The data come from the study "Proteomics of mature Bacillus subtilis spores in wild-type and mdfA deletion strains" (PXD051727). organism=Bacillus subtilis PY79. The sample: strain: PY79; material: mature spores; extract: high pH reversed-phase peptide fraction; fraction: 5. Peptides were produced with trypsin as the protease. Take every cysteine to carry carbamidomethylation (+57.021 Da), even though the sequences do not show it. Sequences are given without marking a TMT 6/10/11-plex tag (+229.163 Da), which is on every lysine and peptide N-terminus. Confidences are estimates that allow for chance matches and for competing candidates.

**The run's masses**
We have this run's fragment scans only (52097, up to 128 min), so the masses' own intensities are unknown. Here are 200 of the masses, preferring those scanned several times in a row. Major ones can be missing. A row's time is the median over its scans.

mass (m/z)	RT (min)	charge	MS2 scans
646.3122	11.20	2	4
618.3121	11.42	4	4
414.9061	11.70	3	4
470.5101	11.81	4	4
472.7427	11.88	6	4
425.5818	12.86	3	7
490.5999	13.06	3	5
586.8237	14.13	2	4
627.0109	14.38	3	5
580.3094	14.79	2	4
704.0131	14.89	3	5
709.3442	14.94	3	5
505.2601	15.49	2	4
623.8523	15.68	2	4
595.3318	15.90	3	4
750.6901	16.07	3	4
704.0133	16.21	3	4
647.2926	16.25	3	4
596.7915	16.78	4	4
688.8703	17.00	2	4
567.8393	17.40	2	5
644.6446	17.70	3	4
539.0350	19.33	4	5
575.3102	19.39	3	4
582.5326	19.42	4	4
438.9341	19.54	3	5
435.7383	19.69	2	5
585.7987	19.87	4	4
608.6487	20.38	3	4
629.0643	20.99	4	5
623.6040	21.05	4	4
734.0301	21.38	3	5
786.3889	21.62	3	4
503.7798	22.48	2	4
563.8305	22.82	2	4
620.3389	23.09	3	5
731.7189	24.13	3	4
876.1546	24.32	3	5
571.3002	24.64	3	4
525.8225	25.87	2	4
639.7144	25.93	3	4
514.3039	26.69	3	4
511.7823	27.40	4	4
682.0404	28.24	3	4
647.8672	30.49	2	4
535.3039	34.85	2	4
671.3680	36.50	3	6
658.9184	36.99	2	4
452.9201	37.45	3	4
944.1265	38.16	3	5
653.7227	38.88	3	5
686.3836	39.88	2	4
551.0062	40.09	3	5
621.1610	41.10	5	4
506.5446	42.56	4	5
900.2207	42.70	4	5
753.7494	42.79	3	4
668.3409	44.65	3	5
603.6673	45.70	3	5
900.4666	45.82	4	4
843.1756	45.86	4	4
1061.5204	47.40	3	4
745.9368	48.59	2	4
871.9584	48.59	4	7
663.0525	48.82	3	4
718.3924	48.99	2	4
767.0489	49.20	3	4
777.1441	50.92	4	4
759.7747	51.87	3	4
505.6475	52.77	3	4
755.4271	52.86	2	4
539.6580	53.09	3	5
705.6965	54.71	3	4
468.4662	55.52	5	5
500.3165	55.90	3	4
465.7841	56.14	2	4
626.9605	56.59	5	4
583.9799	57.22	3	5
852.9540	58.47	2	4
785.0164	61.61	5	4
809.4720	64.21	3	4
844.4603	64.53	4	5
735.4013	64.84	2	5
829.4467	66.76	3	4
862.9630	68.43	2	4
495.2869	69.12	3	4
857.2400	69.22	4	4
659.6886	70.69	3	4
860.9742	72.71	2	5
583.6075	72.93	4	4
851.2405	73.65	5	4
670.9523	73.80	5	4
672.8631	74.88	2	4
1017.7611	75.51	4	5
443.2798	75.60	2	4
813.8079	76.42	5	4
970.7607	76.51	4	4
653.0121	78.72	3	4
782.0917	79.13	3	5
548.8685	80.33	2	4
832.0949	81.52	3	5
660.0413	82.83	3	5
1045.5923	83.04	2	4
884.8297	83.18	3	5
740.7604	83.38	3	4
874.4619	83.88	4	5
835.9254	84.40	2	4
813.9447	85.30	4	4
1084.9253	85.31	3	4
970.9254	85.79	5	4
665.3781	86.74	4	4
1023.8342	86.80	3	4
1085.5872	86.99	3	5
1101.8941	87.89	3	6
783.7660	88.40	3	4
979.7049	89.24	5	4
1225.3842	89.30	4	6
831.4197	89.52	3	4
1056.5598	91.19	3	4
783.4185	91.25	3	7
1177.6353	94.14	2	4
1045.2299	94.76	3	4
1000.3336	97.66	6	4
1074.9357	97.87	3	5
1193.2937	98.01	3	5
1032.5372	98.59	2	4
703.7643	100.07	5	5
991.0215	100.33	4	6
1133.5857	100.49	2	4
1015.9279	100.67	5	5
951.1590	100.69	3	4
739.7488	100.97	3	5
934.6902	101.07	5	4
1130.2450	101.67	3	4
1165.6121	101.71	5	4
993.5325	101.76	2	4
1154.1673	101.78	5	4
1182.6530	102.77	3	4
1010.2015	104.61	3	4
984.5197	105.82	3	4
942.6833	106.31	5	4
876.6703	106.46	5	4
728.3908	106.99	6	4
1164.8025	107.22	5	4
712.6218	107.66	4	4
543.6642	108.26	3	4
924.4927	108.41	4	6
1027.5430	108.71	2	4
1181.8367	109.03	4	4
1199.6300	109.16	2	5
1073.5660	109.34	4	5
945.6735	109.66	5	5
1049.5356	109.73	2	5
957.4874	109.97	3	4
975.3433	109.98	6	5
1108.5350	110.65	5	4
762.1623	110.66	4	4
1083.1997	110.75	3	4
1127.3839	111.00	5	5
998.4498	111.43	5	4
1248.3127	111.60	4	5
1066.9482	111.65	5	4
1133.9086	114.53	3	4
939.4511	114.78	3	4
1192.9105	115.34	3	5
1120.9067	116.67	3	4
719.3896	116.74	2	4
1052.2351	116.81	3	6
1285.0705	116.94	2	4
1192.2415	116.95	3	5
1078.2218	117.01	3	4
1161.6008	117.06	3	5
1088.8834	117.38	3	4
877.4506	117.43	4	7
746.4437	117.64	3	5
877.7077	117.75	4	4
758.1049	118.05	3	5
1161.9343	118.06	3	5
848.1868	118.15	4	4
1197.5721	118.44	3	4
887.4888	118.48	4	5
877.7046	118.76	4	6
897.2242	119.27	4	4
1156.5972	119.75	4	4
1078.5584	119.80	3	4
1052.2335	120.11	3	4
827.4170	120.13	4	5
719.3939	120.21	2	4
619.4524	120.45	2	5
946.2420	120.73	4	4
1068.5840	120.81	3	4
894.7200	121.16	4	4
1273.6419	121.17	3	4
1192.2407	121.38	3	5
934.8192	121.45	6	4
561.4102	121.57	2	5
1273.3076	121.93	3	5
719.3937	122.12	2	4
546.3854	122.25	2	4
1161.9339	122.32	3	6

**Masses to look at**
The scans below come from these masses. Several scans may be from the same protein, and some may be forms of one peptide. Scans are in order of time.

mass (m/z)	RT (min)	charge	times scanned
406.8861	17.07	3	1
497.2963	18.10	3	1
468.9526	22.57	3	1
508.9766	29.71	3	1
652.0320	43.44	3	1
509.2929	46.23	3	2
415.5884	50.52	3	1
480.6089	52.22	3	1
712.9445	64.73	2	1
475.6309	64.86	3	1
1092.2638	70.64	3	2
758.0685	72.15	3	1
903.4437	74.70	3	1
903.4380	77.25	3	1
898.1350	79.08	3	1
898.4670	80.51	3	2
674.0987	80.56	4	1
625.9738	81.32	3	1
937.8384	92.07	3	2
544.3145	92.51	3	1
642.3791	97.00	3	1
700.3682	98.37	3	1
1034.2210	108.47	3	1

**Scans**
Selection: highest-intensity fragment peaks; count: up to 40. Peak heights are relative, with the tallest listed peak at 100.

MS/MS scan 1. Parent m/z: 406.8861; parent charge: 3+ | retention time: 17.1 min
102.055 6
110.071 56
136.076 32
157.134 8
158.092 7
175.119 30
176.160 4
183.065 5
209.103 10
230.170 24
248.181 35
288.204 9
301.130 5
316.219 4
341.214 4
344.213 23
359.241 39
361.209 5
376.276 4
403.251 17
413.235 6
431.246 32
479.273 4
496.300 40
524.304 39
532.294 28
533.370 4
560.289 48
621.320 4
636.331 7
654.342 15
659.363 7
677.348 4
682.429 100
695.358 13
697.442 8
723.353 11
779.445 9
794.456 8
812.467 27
Assigned peaks: immonium E = 102.055 | immonium H = 110.071 | immonium Y = 136.076 | y1-NH3 = 158.092 | y1 = 175.119 | internal-HA = 209.103 | tag ion = 230.170 | y2 = 288.204 | internal-YH = 301.130 | a1 = 316.219 | b1 = 344.213 | y3 = 359.241 | a2 = 403.251 | b2-H2O = 413.235 | b2 = 431.246 | y4-NH3 = 479.273 | y4 = 496.300 | a3 = 532.294 | b3 = 560.289 | y5 = 659.363 | a4 = 695.358 | b4 = 723.353
Peptide matches: {"NSEYHALR": "confident"}

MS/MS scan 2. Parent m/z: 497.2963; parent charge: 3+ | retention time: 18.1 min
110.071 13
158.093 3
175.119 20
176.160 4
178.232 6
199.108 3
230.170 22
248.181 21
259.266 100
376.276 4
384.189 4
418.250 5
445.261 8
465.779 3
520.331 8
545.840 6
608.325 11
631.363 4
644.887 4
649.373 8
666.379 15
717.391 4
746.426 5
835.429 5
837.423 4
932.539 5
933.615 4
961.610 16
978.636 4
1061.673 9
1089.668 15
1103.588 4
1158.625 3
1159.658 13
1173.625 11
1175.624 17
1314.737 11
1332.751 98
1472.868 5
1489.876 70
Assigned peaks: y1-NH3 = 158.093 | y1 = 175.119 | tag ion = 230.170 | y3-NH3 = 384.189 | b2 = 418.250 | a5 = 933.615 | b5 = 961.610 | a6 = 1061.673 | b6 = 1089.668 | y8 = 1159.658 | parent = 1489.876
Peptide matches: {"TSVSKQPER": "probable"}

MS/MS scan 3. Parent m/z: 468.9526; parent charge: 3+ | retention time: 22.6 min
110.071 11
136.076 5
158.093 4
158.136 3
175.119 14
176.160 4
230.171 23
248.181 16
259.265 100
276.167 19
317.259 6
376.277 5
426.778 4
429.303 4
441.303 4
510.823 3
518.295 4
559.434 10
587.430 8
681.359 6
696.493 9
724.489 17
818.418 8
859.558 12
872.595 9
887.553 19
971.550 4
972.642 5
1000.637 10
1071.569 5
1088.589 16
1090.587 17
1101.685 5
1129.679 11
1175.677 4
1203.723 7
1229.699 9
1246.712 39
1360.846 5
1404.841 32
Assigned peaks: immonium H = 110.071 | immonium Y = 136.076 | y1-NH3 = 158.093 | y1 = 175.119 | tag ion = 230.171 | y2 = 276.167 | y4 = 518.295 | a1 = 559.434 | b1 = 587.430 | y5 = 681.359 | a2 = 696.493 | b2 = 724.489 | y6 = 818.418 | a3 = 859.558 | b3 = 887.553 | a4 = 972.642 | b4 = 1000.637 | a5 = 1101.685 | b5 = 1129.679 | parent = 1404.841
Peptide matches: {"KHYLETR": "confident"}

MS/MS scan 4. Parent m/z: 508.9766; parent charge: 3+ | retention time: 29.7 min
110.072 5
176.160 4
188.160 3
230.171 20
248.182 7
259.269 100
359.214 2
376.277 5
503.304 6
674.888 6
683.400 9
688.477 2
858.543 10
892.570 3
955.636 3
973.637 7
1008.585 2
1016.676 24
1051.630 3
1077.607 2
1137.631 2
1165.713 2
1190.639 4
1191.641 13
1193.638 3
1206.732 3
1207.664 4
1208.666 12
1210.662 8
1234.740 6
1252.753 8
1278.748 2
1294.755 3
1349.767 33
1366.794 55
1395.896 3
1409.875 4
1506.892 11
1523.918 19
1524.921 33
Assigned peaks: -
Peptide matches: not identified

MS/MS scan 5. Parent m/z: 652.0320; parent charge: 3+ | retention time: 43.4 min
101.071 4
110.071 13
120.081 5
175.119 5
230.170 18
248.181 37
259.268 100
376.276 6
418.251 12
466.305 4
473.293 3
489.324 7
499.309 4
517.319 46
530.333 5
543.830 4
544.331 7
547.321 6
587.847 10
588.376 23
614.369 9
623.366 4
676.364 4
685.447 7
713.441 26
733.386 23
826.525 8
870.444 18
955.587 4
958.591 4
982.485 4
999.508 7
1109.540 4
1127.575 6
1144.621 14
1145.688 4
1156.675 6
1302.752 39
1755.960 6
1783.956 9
Assigned peaks: immonium Q = 101.071 | immonium H = 110.071 | y1 = 175.119 | tag ion = 230.170 | b2 = 418.251 | a3 = 489.324 | b3-H2O = 499.309 | b3 = 517.319 | y5 = 547.321 | b4 = 614.369 | y6 = 676.364 | a5 = 685.447 | b5 = 713.441 | y7 = 733.386 | b6 = 826.525 | y8 = 870.444 | y10-NH3 = 1109.540
Peptide matches: {"STVPVLQQHGETITGR via the M+2 peak": "confident"}

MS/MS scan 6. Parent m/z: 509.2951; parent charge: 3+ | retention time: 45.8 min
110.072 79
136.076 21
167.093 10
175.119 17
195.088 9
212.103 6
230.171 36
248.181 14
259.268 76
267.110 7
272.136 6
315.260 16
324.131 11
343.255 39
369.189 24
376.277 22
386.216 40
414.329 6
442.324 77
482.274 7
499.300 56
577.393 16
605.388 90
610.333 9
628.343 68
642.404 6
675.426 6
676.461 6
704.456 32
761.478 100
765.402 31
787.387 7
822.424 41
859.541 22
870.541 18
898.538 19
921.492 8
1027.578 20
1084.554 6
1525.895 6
Assigned peaks: immonium H = 110.072 | immonium Y = 136.076 | internal-GH-CO = 167.093 | y1 = 175.119 | internal-GH = 195.088 | internal-PN = 212.103 | tag ion = 230.171 | internal-HE = 267.110 | y2-NH3 = 272.136 | a1 = 315.260 | internal-GHE = 324.131 | b1 = 343.255 | y3-NH3 = 369.189 | y3 = 386.216 | a2 = 414.329 | b2 = 442.324 | y4-NH3 = 482.274 | y4 = 499.300 | a3 = 577.393 | b3 = 605.388 | y5-H2O = 610.333 | y5 = 628.343 | a4 = 676.461 | b4 = 704.456 | b5 = 761.478 | y6 = 765.402 | y7 = 822.424 | a6 = 870.541 | b6 = 898.538 | y8 = 921.492 | b7 = 1027.578 | y9 = 1084.554
Peptide matches: {"IVYVGHELPNR": "confident"}

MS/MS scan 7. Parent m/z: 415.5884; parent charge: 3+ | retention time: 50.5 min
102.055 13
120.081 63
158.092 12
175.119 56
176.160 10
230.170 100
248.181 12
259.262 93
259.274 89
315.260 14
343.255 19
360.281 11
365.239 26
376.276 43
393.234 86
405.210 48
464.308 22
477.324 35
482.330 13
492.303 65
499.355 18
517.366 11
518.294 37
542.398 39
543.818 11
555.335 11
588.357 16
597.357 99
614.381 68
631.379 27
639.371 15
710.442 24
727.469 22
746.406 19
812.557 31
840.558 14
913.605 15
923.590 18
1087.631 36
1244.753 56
Assigned peaks: immonium E = 102.055 | y1-NH3 = 158.092 | y1 = 175.119 | tag ion = 230.170 | a1 = 315.260 | b1 = 343.255 | y3 = 405.210 | b2-NH3 = 482.330 | b2 = 499.355 | y4 = 518.294 | b3-NH3 = 597.357 | b3 = 614.381 | y5 = 631.379 | b4-NH3 = 710.442 | b4 = 727.469 | y6 = 746.406 | a5 = 812.557 | b5 = 840.558 | b6-H2O = 923.590 | parent = 1244.753
Peptide matches: {"LRDLLTER": "confident"}

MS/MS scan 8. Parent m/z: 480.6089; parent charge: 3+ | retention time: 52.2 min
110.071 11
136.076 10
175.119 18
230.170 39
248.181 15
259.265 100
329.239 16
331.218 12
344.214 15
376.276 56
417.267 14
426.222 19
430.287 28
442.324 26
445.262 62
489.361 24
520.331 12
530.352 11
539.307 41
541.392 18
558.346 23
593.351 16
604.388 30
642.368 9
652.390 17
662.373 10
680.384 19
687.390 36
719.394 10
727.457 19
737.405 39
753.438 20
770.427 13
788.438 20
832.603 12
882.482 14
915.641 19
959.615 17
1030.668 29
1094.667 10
Assigned peaks: immonium H = 110.071 | y1 = 175.119 | tag ion = 230.170 | b1 = 344.214 | a2 = 417.267 | y3 = 426.222 | b2 = 445.262 | a3 = 530.352 | y4 = 539.307 | b3 = 558.346 | y5 = 652.390 | b4 = 687.390 | y6 = 753.438 | b5-H2O = 770.427 | b5 = 788.438 | y7 = 882.482
Peptide matches: {"NTIETILNHR": "confident"}

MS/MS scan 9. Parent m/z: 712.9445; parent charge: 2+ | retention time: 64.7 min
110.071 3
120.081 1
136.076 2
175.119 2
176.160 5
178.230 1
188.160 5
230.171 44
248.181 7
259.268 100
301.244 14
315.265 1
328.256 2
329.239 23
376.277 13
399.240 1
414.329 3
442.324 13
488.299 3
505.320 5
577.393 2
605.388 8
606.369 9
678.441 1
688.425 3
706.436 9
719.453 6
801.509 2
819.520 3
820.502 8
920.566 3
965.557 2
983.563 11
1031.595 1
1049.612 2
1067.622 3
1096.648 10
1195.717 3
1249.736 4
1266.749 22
Assigned peaks: immonium Y = 136.076 | tag ion = 230.171 | a1 = 301.244 | b1 = 329.239 | y1 = 376.277 | a2 = 414.329 | b2 = 442.324 | y2 = 505.320 | a3 = 577.393 | b3 = 605.388 | y3 = 606.369 | a4 = 678.441 | b4-H2O = 688.425 | b4 = 706.436 | y4 = 719.453 | b5-H2O = 801.509 | b5 = 819.520 | y5 = 820.502 | b6 = 920.566 | y6-H2O = 965.557 | y6 = 983.563 | b7-H2O = 1031.595 | b7 = 1049.612 | y7 = 1096.648
Peptide matches: {"VIYTLTEK": "confident"}

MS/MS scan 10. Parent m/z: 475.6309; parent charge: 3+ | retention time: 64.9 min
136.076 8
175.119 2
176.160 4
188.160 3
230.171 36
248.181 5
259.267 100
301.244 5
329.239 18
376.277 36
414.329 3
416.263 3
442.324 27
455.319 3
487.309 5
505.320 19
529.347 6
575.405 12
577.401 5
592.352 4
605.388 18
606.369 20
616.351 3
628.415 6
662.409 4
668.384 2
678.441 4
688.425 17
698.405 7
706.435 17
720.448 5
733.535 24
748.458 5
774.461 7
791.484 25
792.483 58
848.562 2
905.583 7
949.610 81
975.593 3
The same neutral mass as scan 9, at another charge and at about the same time. Shared peaks include that scan's b1, b2, b3, b4, y1, y2 and y3.
Assigned peaks: immonium Y = 136.076 | tag ion = 230.171 | a1 = 301.244 | b1 = 329.239 | y1 = 376.277 | a2 = 414.329 | b2 = 442.324 | y2-H2O = 487.309 | y2 = 505.320 | b3 = 605.388 | y3 = 606.369 | a4 = 678.441 | b4-H2O = 688.425 | b4 = 706.435
Peptide matches: {"VIYTLTEK": "confident"}

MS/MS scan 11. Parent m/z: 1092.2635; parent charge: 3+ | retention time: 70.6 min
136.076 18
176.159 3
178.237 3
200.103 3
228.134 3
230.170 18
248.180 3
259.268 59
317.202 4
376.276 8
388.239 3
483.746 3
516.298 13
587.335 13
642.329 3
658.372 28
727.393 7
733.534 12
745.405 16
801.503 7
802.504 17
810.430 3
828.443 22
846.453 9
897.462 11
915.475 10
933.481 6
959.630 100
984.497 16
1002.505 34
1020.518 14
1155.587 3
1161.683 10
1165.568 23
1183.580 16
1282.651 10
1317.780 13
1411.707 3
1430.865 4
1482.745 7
Assigned peaks: immonium Y = 136.076 | internal-AQ = 200.103 | internal-VQ = 228.134 | tag ion = 230.170 | b1 = 317.202 | y1 = 376.276 | b2 = 388.239 | b3 = 516.298 | b4 = 587.335 | b5 = 658.372 | b6-H2O = 727.393 | y2 = 733.534 | b6 = 745.405 | b7-H2O = 828.443 | b7 = 846.453 | b8-H2O = 915.475 | b8 = 933.481 | y4 = 959.630 | b9-H2O = 1002.505 | b9 = 1020.518 | a10 = 1155.587 | y6 = 1161.683 | b10-H2O = 1165.568 | b10 = 1183.580 | b11 = 1282.651 | y8 = 1317.780 | y9 = 1430.865
Peptide matches: {"SAQAASTSSYVQAYSIIGVSDPEKK": "confident"}

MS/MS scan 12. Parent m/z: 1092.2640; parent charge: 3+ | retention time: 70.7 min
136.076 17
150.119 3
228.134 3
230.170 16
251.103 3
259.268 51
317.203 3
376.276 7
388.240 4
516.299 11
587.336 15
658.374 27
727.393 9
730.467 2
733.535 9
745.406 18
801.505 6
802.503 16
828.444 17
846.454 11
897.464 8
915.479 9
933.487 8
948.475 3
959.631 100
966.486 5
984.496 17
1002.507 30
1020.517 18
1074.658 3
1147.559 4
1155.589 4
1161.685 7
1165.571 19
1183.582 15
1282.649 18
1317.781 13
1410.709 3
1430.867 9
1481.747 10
The same precursor as scan 11 and at about the same time. The peaks in common include that scan's b10, b11, y1, y2, y4, y6, y8 and y9.
Assigned peaks: immonium Y = 136.076 | internal-VQ = 228.134 | tag ion = 230.170 | internal-SY = 251.103 | b1 = 317.203 | y1 = 376.276 | b2 = 388.240 | b3 = 516.299 | b4 = 587.336 | b5 = 658.374 | b6-H2O = 727.393 | y2 = 733.535 | b6 = 745.406 | b7-H2O = 828.444 | b7 = 846.454 | b8-H2O = 915.479 | b8 = 933.487 | y4 = 959.631 | b9-H2O = 1002.507 | b9 = 1020.517 | y5 = 1074.658 | a10 = 1155.589 | y6 = 1161.685 | b10-H2O = 1165.571 | b10 = 1183.582 | b11 = 1282.649 | y8 = 1317.781 | b12 = 1410.709 | y9 = 1430.867 | b13 = 1481.747
Peptide matches: {"SAQAASTSSYVQAYSIIGVSDPEKK": "confident"}

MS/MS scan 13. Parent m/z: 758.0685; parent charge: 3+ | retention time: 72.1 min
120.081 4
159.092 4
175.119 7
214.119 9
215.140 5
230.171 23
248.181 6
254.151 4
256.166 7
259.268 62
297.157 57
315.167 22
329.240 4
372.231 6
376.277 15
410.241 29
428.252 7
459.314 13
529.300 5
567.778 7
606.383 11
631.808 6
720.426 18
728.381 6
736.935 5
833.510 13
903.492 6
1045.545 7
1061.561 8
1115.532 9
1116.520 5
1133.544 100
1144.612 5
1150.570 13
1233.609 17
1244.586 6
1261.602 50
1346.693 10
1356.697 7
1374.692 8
Assigned peaks: immonium F = 120.081 | immonium W = 159.092 | tag ion = 230.171 | y1 = 376.277 | y2-CH4SO = 459.314 | y3-CH4SO = 606.383 | y4-CH4SO = 720.426 | b4-NH3 = 728.381 | y5-CH4SO = 833.510 | b7-H2O = 1115.532 | b7-NH3 = 1116.520 | b7 = 1133.544 | a8 = 1233.609 | b8-NH3 = 1244.586 | b8 = 1261.602 | a9 = 1346.693 | b9-H2O = 1356.697 | b9 = 1374.692
Peptide matches: {"REETWSDQILNFM(+15.99)K via the M+1 peak": "possible"}

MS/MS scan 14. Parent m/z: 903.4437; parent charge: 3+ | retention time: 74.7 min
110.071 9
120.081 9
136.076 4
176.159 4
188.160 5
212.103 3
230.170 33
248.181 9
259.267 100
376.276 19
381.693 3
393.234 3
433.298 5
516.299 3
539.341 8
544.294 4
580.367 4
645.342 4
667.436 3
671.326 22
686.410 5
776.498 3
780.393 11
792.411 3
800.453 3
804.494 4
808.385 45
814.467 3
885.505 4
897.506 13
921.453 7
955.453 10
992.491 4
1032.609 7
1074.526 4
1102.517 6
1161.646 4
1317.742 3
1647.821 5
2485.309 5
Assigned peaks: immonium H = 110.071 | immonium F = 120.081 | immonium Y = 136.076 | tag ion = 230.170 | y1 = 376.276 | b1 = 393.234 | y2 = 539.341 | b3 = 671.326 | y3 = 686.410 | a4 = 780.393 | y4 = 800.453 | b4 = 808.385 | y5 = 897.506 | b5 = 955.453 | a6 = 1074.526 | b6 = 1102.517
Peptide matches: {"YYDHFFYTTDGATPNFYK": "confident"}
Looks chimeric with: GQETFEASFFGK (2+, m/z 903.48): y2 = 433.298 | b3 = 544.294 | y3 = 580.367 | b4 = 645.342 | b5 = 792.411 | y5 = 814.467 | y6 = 885.505 | b6 = 921.453 | b7 = 992.491

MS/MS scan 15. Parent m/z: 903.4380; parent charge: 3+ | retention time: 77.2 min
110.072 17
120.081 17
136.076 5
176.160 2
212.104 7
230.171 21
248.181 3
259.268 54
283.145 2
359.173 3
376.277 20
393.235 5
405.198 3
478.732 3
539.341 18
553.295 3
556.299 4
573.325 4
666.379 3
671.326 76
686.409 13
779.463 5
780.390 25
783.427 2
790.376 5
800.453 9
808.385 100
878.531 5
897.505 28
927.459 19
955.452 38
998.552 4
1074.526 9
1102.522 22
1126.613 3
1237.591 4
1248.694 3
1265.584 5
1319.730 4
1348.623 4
Same precursor as scan 14, but 3 min later. The peaks in common include scan 14's b4, b5, b6, y1, y2, y3, y4 and y5.
Assigned peaks: immonium H = 110.072 | immonium F = 120.081 | immonium Y = 136.076 | internal-PN = 212.104 | tag ion = 230.171 | internal-PNF = 359.173 | y1 = 376.277 | b1 = 393.235 | y2 = 539.341 | b2 = 556.299 | b3 = 671.326 | y3 = 686.409 | a4 = 780.390 | y4-NH3 = 783.427 | b4-H2O = 790.376 | y4 = 800.453 | b4 = 808.385 | y5 = 897.505 | a5 = 927.459 | b5 = 955.452 | y6 = 998.552 | a6 = 1074.526 | b6 = 1102.522 | y8 = 1126.613 | a7 = 1237.591 | b7 = 1265.584 | b8-H2O = 1348.623
Peptide matches: {"YYDHFFYTTDGATPNFYK": "confident"}

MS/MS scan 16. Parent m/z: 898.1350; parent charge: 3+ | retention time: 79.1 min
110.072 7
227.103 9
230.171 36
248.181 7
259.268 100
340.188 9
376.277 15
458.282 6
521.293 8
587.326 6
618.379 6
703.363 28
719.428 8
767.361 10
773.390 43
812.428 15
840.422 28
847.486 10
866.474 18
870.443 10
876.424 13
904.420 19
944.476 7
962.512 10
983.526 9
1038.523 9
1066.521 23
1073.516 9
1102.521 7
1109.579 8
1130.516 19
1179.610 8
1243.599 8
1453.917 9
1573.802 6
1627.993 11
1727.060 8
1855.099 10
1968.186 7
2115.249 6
Assigned peaks: immonium H = 110.072 | tag ion = 230.171 | internal-PEL = 340.188 | y1 = 376.277 | y3 = 618.379 | b4-CH4SO = 703.363 | y4 = 719.428 | b4 = 767.361 | b5-CH4SO = 840.422 | y5 = 847.486 | a5 = 876.424 | b5 = 904.420 | y6 = 962.512 | b7-CH4SO = 1066.521 | a7 = 1102.521 | y7 = 1109.579 | b7 = 1130.516 | b8-CH4SO = 1179.610 | b8 = 1243.599
Peptide matches: {"M(+15.99)FQDHPELLNIFN(+0.98)QTNQK": "confident"}

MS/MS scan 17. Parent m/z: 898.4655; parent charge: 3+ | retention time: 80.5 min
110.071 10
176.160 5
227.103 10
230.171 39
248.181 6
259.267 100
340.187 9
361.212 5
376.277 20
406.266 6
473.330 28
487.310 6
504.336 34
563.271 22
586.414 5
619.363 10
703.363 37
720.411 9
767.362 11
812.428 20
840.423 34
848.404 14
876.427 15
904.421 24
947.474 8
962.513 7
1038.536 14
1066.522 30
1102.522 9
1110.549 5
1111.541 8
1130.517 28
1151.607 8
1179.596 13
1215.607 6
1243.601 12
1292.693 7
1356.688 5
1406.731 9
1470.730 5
Assigned peaks: immonium H = 110.071 | tag ion = 230.171 | internal-PEL = 340.187 | y1 = 376.277 | y2-NH3 = 487.310 | y2 = 504.336 | y3 = 619.363 | b4-CH4SO = 703.363 | y4 = 720.411 | b4 = 767.362 | b5-CH4SO = 840.423 | a5 = 876.427 | b5 = 904.421 | y6 = 962.513 | b7-CH4SO = 1066.522 | a7 = 1102.522 | b7 = 1130.517 | b8-CH4SO = 1179.596 | a8 = 1215.607 | b8 = 1243.601 | b9-CH4SO = 1292.693 | b9 = 1356.688 | b10-CH4SO = 1406.731 | b10 = 1470.730
Peptide matches: {"M(+15.99)FQDHPELLNIFNQTN(+0.98)QK via the M+1 peak": "probable"}

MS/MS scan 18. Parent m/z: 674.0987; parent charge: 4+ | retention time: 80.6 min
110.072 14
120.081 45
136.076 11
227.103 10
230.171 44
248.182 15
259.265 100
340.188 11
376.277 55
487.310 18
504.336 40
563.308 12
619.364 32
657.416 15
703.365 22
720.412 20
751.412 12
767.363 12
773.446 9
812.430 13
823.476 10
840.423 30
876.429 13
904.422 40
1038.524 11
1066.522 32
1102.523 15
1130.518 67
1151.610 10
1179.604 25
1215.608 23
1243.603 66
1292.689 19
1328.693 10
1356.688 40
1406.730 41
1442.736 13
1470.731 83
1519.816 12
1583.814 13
Assigned peaks: immonium H = 110.072 | immonium F = 120.081 | internal-PE = 227.103 | tag ion = 230.171 | internal-PEL = 340.188 | y1 = 376.277 | y2-NH3 = 487.310 | y2 = 504.336 | y3 = 619.364 | b4-CH4SO = 703.365 | y4 = 720.412 | b4 = 767.363 | b5-CH4SO = 840.423 | a5 = 876.429 | b5 = 904.422 | b7-CH4SO = 1066.522 | a7 = 1102.523 | b7 = 1130.518 | b8-CH4SO = 1179.604 | a8 = 1215.608 | b8 = 1243.603 | b9-CH4SO = 1292.689 | a9 = 1328.693 | b9 = 1356.688 | b10-CH4SO = 1406.730 | a10 = 1442.736 | b10 = 1470.731 | b11-CH4SO = 1519.816 | b11 = 1583.814
Peptide matches: {"M(+15.99)FQDHPELLNIFNQTN(+0.98)QK via the M+1 peak": "possible", "M(+15.99)FQDHPELLNIFN(+0.98)QTN(+0.98)QK": "unlikely", "M(+15.99)FQDHPELLNIFNQ(+0.98)TN(+0.98)QK": "unlikely"}

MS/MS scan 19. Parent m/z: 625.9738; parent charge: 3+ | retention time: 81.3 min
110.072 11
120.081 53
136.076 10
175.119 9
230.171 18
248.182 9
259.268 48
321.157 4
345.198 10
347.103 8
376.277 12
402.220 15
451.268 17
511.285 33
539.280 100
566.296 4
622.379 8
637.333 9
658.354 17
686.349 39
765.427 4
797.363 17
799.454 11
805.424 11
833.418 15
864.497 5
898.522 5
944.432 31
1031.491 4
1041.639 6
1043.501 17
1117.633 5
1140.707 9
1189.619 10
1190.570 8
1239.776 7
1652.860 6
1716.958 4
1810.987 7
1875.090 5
Assigned peaks: immonium H = 110.072 | immonium F = 120.081 | immonium Y = 136.076 | y1 = 175.119 | tag ion = 230.171 | y2-NH3 = 321.157 | b1 = 345.198 | internal-CAD = 347.103 | b2 = 402.220 | y3 = 451.268 | a3 = 511.285 | b3 = 539.280 | y4 = 566.296 | y5 = 637.333 | a4 = 658.354 | b4 = 686.349 | y6 = 797.363 | a5 = 805.424 | b5 = 833.418 | y7 = 944.432 | y8 = 1043.501 | y9 = 1190.570
Peptide matches: {"N(+0.98)GHFFVFCADLYR": "confident"}

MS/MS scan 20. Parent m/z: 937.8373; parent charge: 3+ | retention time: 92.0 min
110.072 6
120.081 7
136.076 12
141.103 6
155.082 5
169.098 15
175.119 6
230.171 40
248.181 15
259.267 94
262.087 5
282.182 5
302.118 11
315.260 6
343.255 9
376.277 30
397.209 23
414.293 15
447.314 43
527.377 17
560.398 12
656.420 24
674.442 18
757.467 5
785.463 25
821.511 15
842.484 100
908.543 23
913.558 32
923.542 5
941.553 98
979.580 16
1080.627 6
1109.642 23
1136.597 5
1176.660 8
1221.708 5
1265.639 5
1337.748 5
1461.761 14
Assigned peaks: immonium F = 120.081 | immonium Y = 136.076 | internal-PA-CO = 141.103 | internal-PA = 169.098 | tag ion = 230.171 | internal-NM(+15.99) = 262.087 | internal-PAI = 282.182 | a1 = 315.260 | b1 = 343.255 | y1 = 376.277 | internal-PAID = 397.209 | b2 = 414.293 | y2 = 447.314 | b3 = 527.377 | y3 = 560.398 | b4 = 656.420 | y4 = 674.442 | a5 = 757.467 | b5 = 785.463 | y5 = 821.511 | b6 = 842.484 | y6 = 908.543 | a7 = 913.558 | b7-H2O = 923.542 | b7 = 941.553 | y7 = 979.580 | b9 = 1109.642 | y9-CH4SO = 1176.660 | b11 = 1337.748
Peptide matches: {"IALEEGVPAIDAYNM(+15.99)ASFNIAK": "confident"}

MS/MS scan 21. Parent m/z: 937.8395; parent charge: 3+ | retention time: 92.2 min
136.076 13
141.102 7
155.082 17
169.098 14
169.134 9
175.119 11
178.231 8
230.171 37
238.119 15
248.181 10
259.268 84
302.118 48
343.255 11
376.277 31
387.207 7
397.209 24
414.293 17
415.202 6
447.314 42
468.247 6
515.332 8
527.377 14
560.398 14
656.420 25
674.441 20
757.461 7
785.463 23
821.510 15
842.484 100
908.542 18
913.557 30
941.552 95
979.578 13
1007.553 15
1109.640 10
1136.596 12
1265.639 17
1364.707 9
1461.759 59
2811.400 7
Same precursor as scan 20 and at about the same time. The peaks in common include that scan's b9, y1, y2, y3, y4, y5, y6 and y7.
Assigned peaks: immonium Y = 136.076 | internal-PA-CO = 141.102 | internal-PA = 169.098 | tag ion = 230.171 | b1 = 343.255 | y1 = 376.277 | internal-PAID = 397.209 | b2 = 414.293 | y2 = 447.314 | internal-PAIDA = 468.247 | b3 = 527.377 | y3 = 560.398 | b4 = 656.420 | y4 = 674.441 | b5 = 785.463 | y5 = 821.510 | b6 = 842.484 | y6 = 908.542 | a7 = 913.557 | b7 = 941.552 | y7 = 979.578 | b9 = 1109.640
Peptide matches: {"IALEEGVPAIDAYNM(+15.99)ASFNIAK": "confident"}

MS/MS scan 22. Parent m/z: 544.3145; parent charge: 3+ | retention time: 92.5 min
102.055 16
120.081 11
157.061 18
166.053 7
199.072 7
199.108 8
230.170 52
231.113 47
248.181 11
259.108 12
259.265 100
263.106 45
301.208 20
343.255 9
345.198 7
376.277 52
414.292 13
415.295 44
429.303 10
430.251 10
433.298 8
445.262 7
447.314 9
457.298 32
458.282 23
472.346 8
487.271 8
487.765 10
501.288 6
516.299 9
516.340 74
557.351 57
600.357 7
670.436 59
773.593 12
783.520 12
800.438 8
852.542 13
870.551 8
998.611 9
Assigned peaks: y1-CH4SO = 102.055 | y1 = 166.053 | y2-CH4SO = 199.108 | tag ion = 230.170 | y2 = 263.106 | b1 = 345.198 | b2 = 458.282 | b3 = 557.351 | b4 = 670.436 | b5 = 783.520 | b6-H2O = 852.542 | b6 = 870.551 | b8 = 998.611
Peptide matches: {"DLVLISAGVGITPM(+15.99)": "confident"}

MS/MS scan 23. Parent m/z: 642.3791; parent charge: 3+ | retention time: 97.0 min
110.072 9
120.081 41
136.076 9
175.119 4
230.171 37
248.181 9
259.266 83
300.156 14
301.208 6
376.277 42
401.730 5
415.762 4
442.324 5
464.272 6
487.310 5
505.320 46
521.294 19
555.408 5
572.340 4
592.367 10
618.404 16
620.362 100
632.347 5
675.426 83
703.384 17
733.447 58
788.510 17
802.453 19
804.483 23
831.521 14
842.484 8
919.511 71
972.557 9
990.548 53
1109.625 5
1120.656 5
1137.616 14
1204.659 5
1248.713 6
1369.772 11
Assigned peaks: immonium F = 120.081 | immonium Y = 136.076 | tag ion = 230.171 | internal-IAD = 300.156 | b1 = 301.208 | y1 = 376.277 | b2 = 464.272 | y2-H2O = 487.310 | y2 = 505.320 | b3 = 521.294 | a4 = 592.367 | y3 = 618.404 | b4 = 620.362 | y4 = 675.426 | b5 = 733.447 | y5 = 788.510 | b6 = 804.483 | b7 = 919.511 | b8 = 990.548 | a9 = 1109.625 | b9 = 1137.616
Peptide matches: {"AYGVIADAFIGIEK": "confident"}

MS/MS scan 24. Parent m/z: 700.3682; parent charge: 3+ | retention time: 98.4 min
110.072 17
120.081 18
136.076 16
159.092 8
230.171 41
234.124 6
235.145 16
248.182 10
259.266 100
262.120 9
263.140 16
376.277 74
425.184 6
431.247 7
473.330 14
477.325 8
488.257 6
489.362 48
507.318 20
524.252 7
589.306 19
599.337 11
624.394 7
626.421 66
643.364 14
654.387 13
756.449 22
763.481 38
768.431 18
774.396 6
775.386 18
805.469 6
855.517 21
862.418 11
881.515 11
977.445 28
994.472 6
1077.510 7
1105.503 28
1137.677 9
Assigned peaks: immonium F = 120.081 | immonium W = 159.092 | tag ion = 230.171 | y1 = 376.277 | b2 = 488.257 | y2 = 507.318 | b3 = 589.306 | y3 = 654.387 | y4 = 768.431 | b4 = 775.386 | b5 = 862.418 | y5 = 881.515 | b6 = 977.445 | a7 = 1077.510 | b7 = 1105.503
Peptide matches: {"EETWSDQILNFMK": "confident"}

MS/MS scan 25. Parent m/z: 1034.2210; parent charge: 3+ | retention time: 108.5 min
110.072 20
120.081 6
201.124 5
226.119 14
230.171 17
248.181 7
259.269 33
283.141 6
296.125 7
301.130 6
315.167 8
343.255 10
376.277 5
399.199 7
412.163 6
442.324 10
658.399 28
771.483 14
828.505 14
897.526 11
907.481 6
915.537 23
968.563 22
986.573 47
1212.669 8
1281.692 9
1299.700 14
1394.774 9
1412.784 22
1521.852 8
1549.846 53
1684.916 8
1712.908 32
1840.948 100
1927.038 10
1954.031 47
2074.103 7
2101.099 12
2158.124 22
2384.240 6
Assigned peaks: immonium H = 110.072 | immonium F = 120.081 | internal-SI = 201.124 | internal-PQ = 226.119 | tag ion = 230.171 | internal-GPQ = 283.141 | internal-HY = 301.130 | y3-H2O = 315.167 | b1 = 343.255 | b2 = 442.324 | b4 = 658.399 | b5 = 771.483 | b6 = 828.505 | b7-H2O = 897.526 | b7 = 915.537 | b8-H2O = 968.563 | b8 = 986.573 | b10 = 1212.669 | b11-H2O = 1281.692 | b11 = 1299.700 | b12-H2O = 1394.774 | b12 = 1412.784 | a13 = 1521.852 | b13 = 1549.846 | a14 = 1684.916 | b14 = 1712.908 | b20 = 2384.240
Peptide matches: {"LVSELGSAPESIHYELFGPQLSLAQSV": "confident"}

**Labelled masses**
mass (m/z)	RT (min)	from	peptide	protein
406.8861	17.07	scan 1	NSEYHALR	hmp
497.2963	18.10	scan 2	TSVSKQPER	hmp
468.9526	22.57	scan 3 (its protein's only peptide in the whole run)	KHYLETR	ycbP (rests on one peptide)
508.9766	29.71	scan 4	not assigned	-
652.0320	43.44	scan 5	STVPVLQQHGETITGR via the M+2 peak	hmp
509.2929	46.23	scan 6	IVYVGHELPNR	yerA
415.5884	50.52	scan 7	LRDLLTER	yerA
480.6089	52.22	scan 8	NTIETILNHR	nfrA1
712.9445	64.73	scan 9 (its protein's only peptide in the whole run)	VIYTLTEK	yodB (rests on one peptide)
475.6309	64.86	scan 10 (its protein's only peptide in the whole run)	VIYTLTEK	yodB (rests on one peptide)
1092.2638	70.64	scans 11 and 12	SAQAASTSSYVQAYSIIGVSDPEKK	nfrA1
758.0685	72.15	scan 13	REETWSDQILNFM(+15.99)K via the M+1 peak (uncertain)	nfrA1, if the peptide is right
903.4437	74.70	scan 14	YYDHFFYTTDGATPNFYK	yerA
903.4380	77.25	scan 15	YYDHFFYTTDGATPNFYK	yerA
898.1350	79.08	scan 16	M(+15.99)FQDHPELLNIFN(+0.98)QTNQK	hmp
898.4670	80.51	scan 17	M(+15.99)FQDHPELLNIFNQTN(+0.98)QK via the M+1 peak	hmp
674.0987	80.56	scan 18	M(+15.99)FQDHPELLNIFNQTN(+0.98)QK via the M+1 peak (modification uncertain)	hmp
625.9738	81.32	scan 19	N(+0.98)GHFFVFCADLYR	nfrA1
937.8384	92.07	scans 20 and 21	IALEEGVPAIDAYNM(+15.99)ASFNIAK	yerA
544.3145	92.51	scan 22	DLVLISAGVGITPM(+15.99)	hmp
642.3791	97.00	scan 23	AYGVIADAFIGIEK	hmp
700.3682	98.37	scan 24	EETWSDQILNFMK	nfrA1
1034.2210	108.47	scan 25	LVSELGSAPESIHYELFGPQLSLAQSV	hmp

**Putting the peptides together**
- Scans 1, 2, 5, 16, 17, 18, 22, 23 and 25: 7 peptides of Flavohemoprotein (hmp, P49852). These scans cover residues 12-27, 32-49, 125-138, 261-274, 280-288, 298-305 and 373-399 of its 399 residues.
- Scans 6, 7, 14, 15, 20 and 21: 4 peptides of Putative adenine deaminase YerA (yerA, O34909). These scans cover residues 55-65, 274-291, 301-322 and 529-536 of its 580 residues.
- Scans 8, 11, 12, 19 and 24: 4 peptides of FMN reductase (NADPH) (nfrA1, P39605). These scans cover residues 3-12, 33-57, 73-85 and 218-230 of its 249 residues. Scan 13 may belong here too.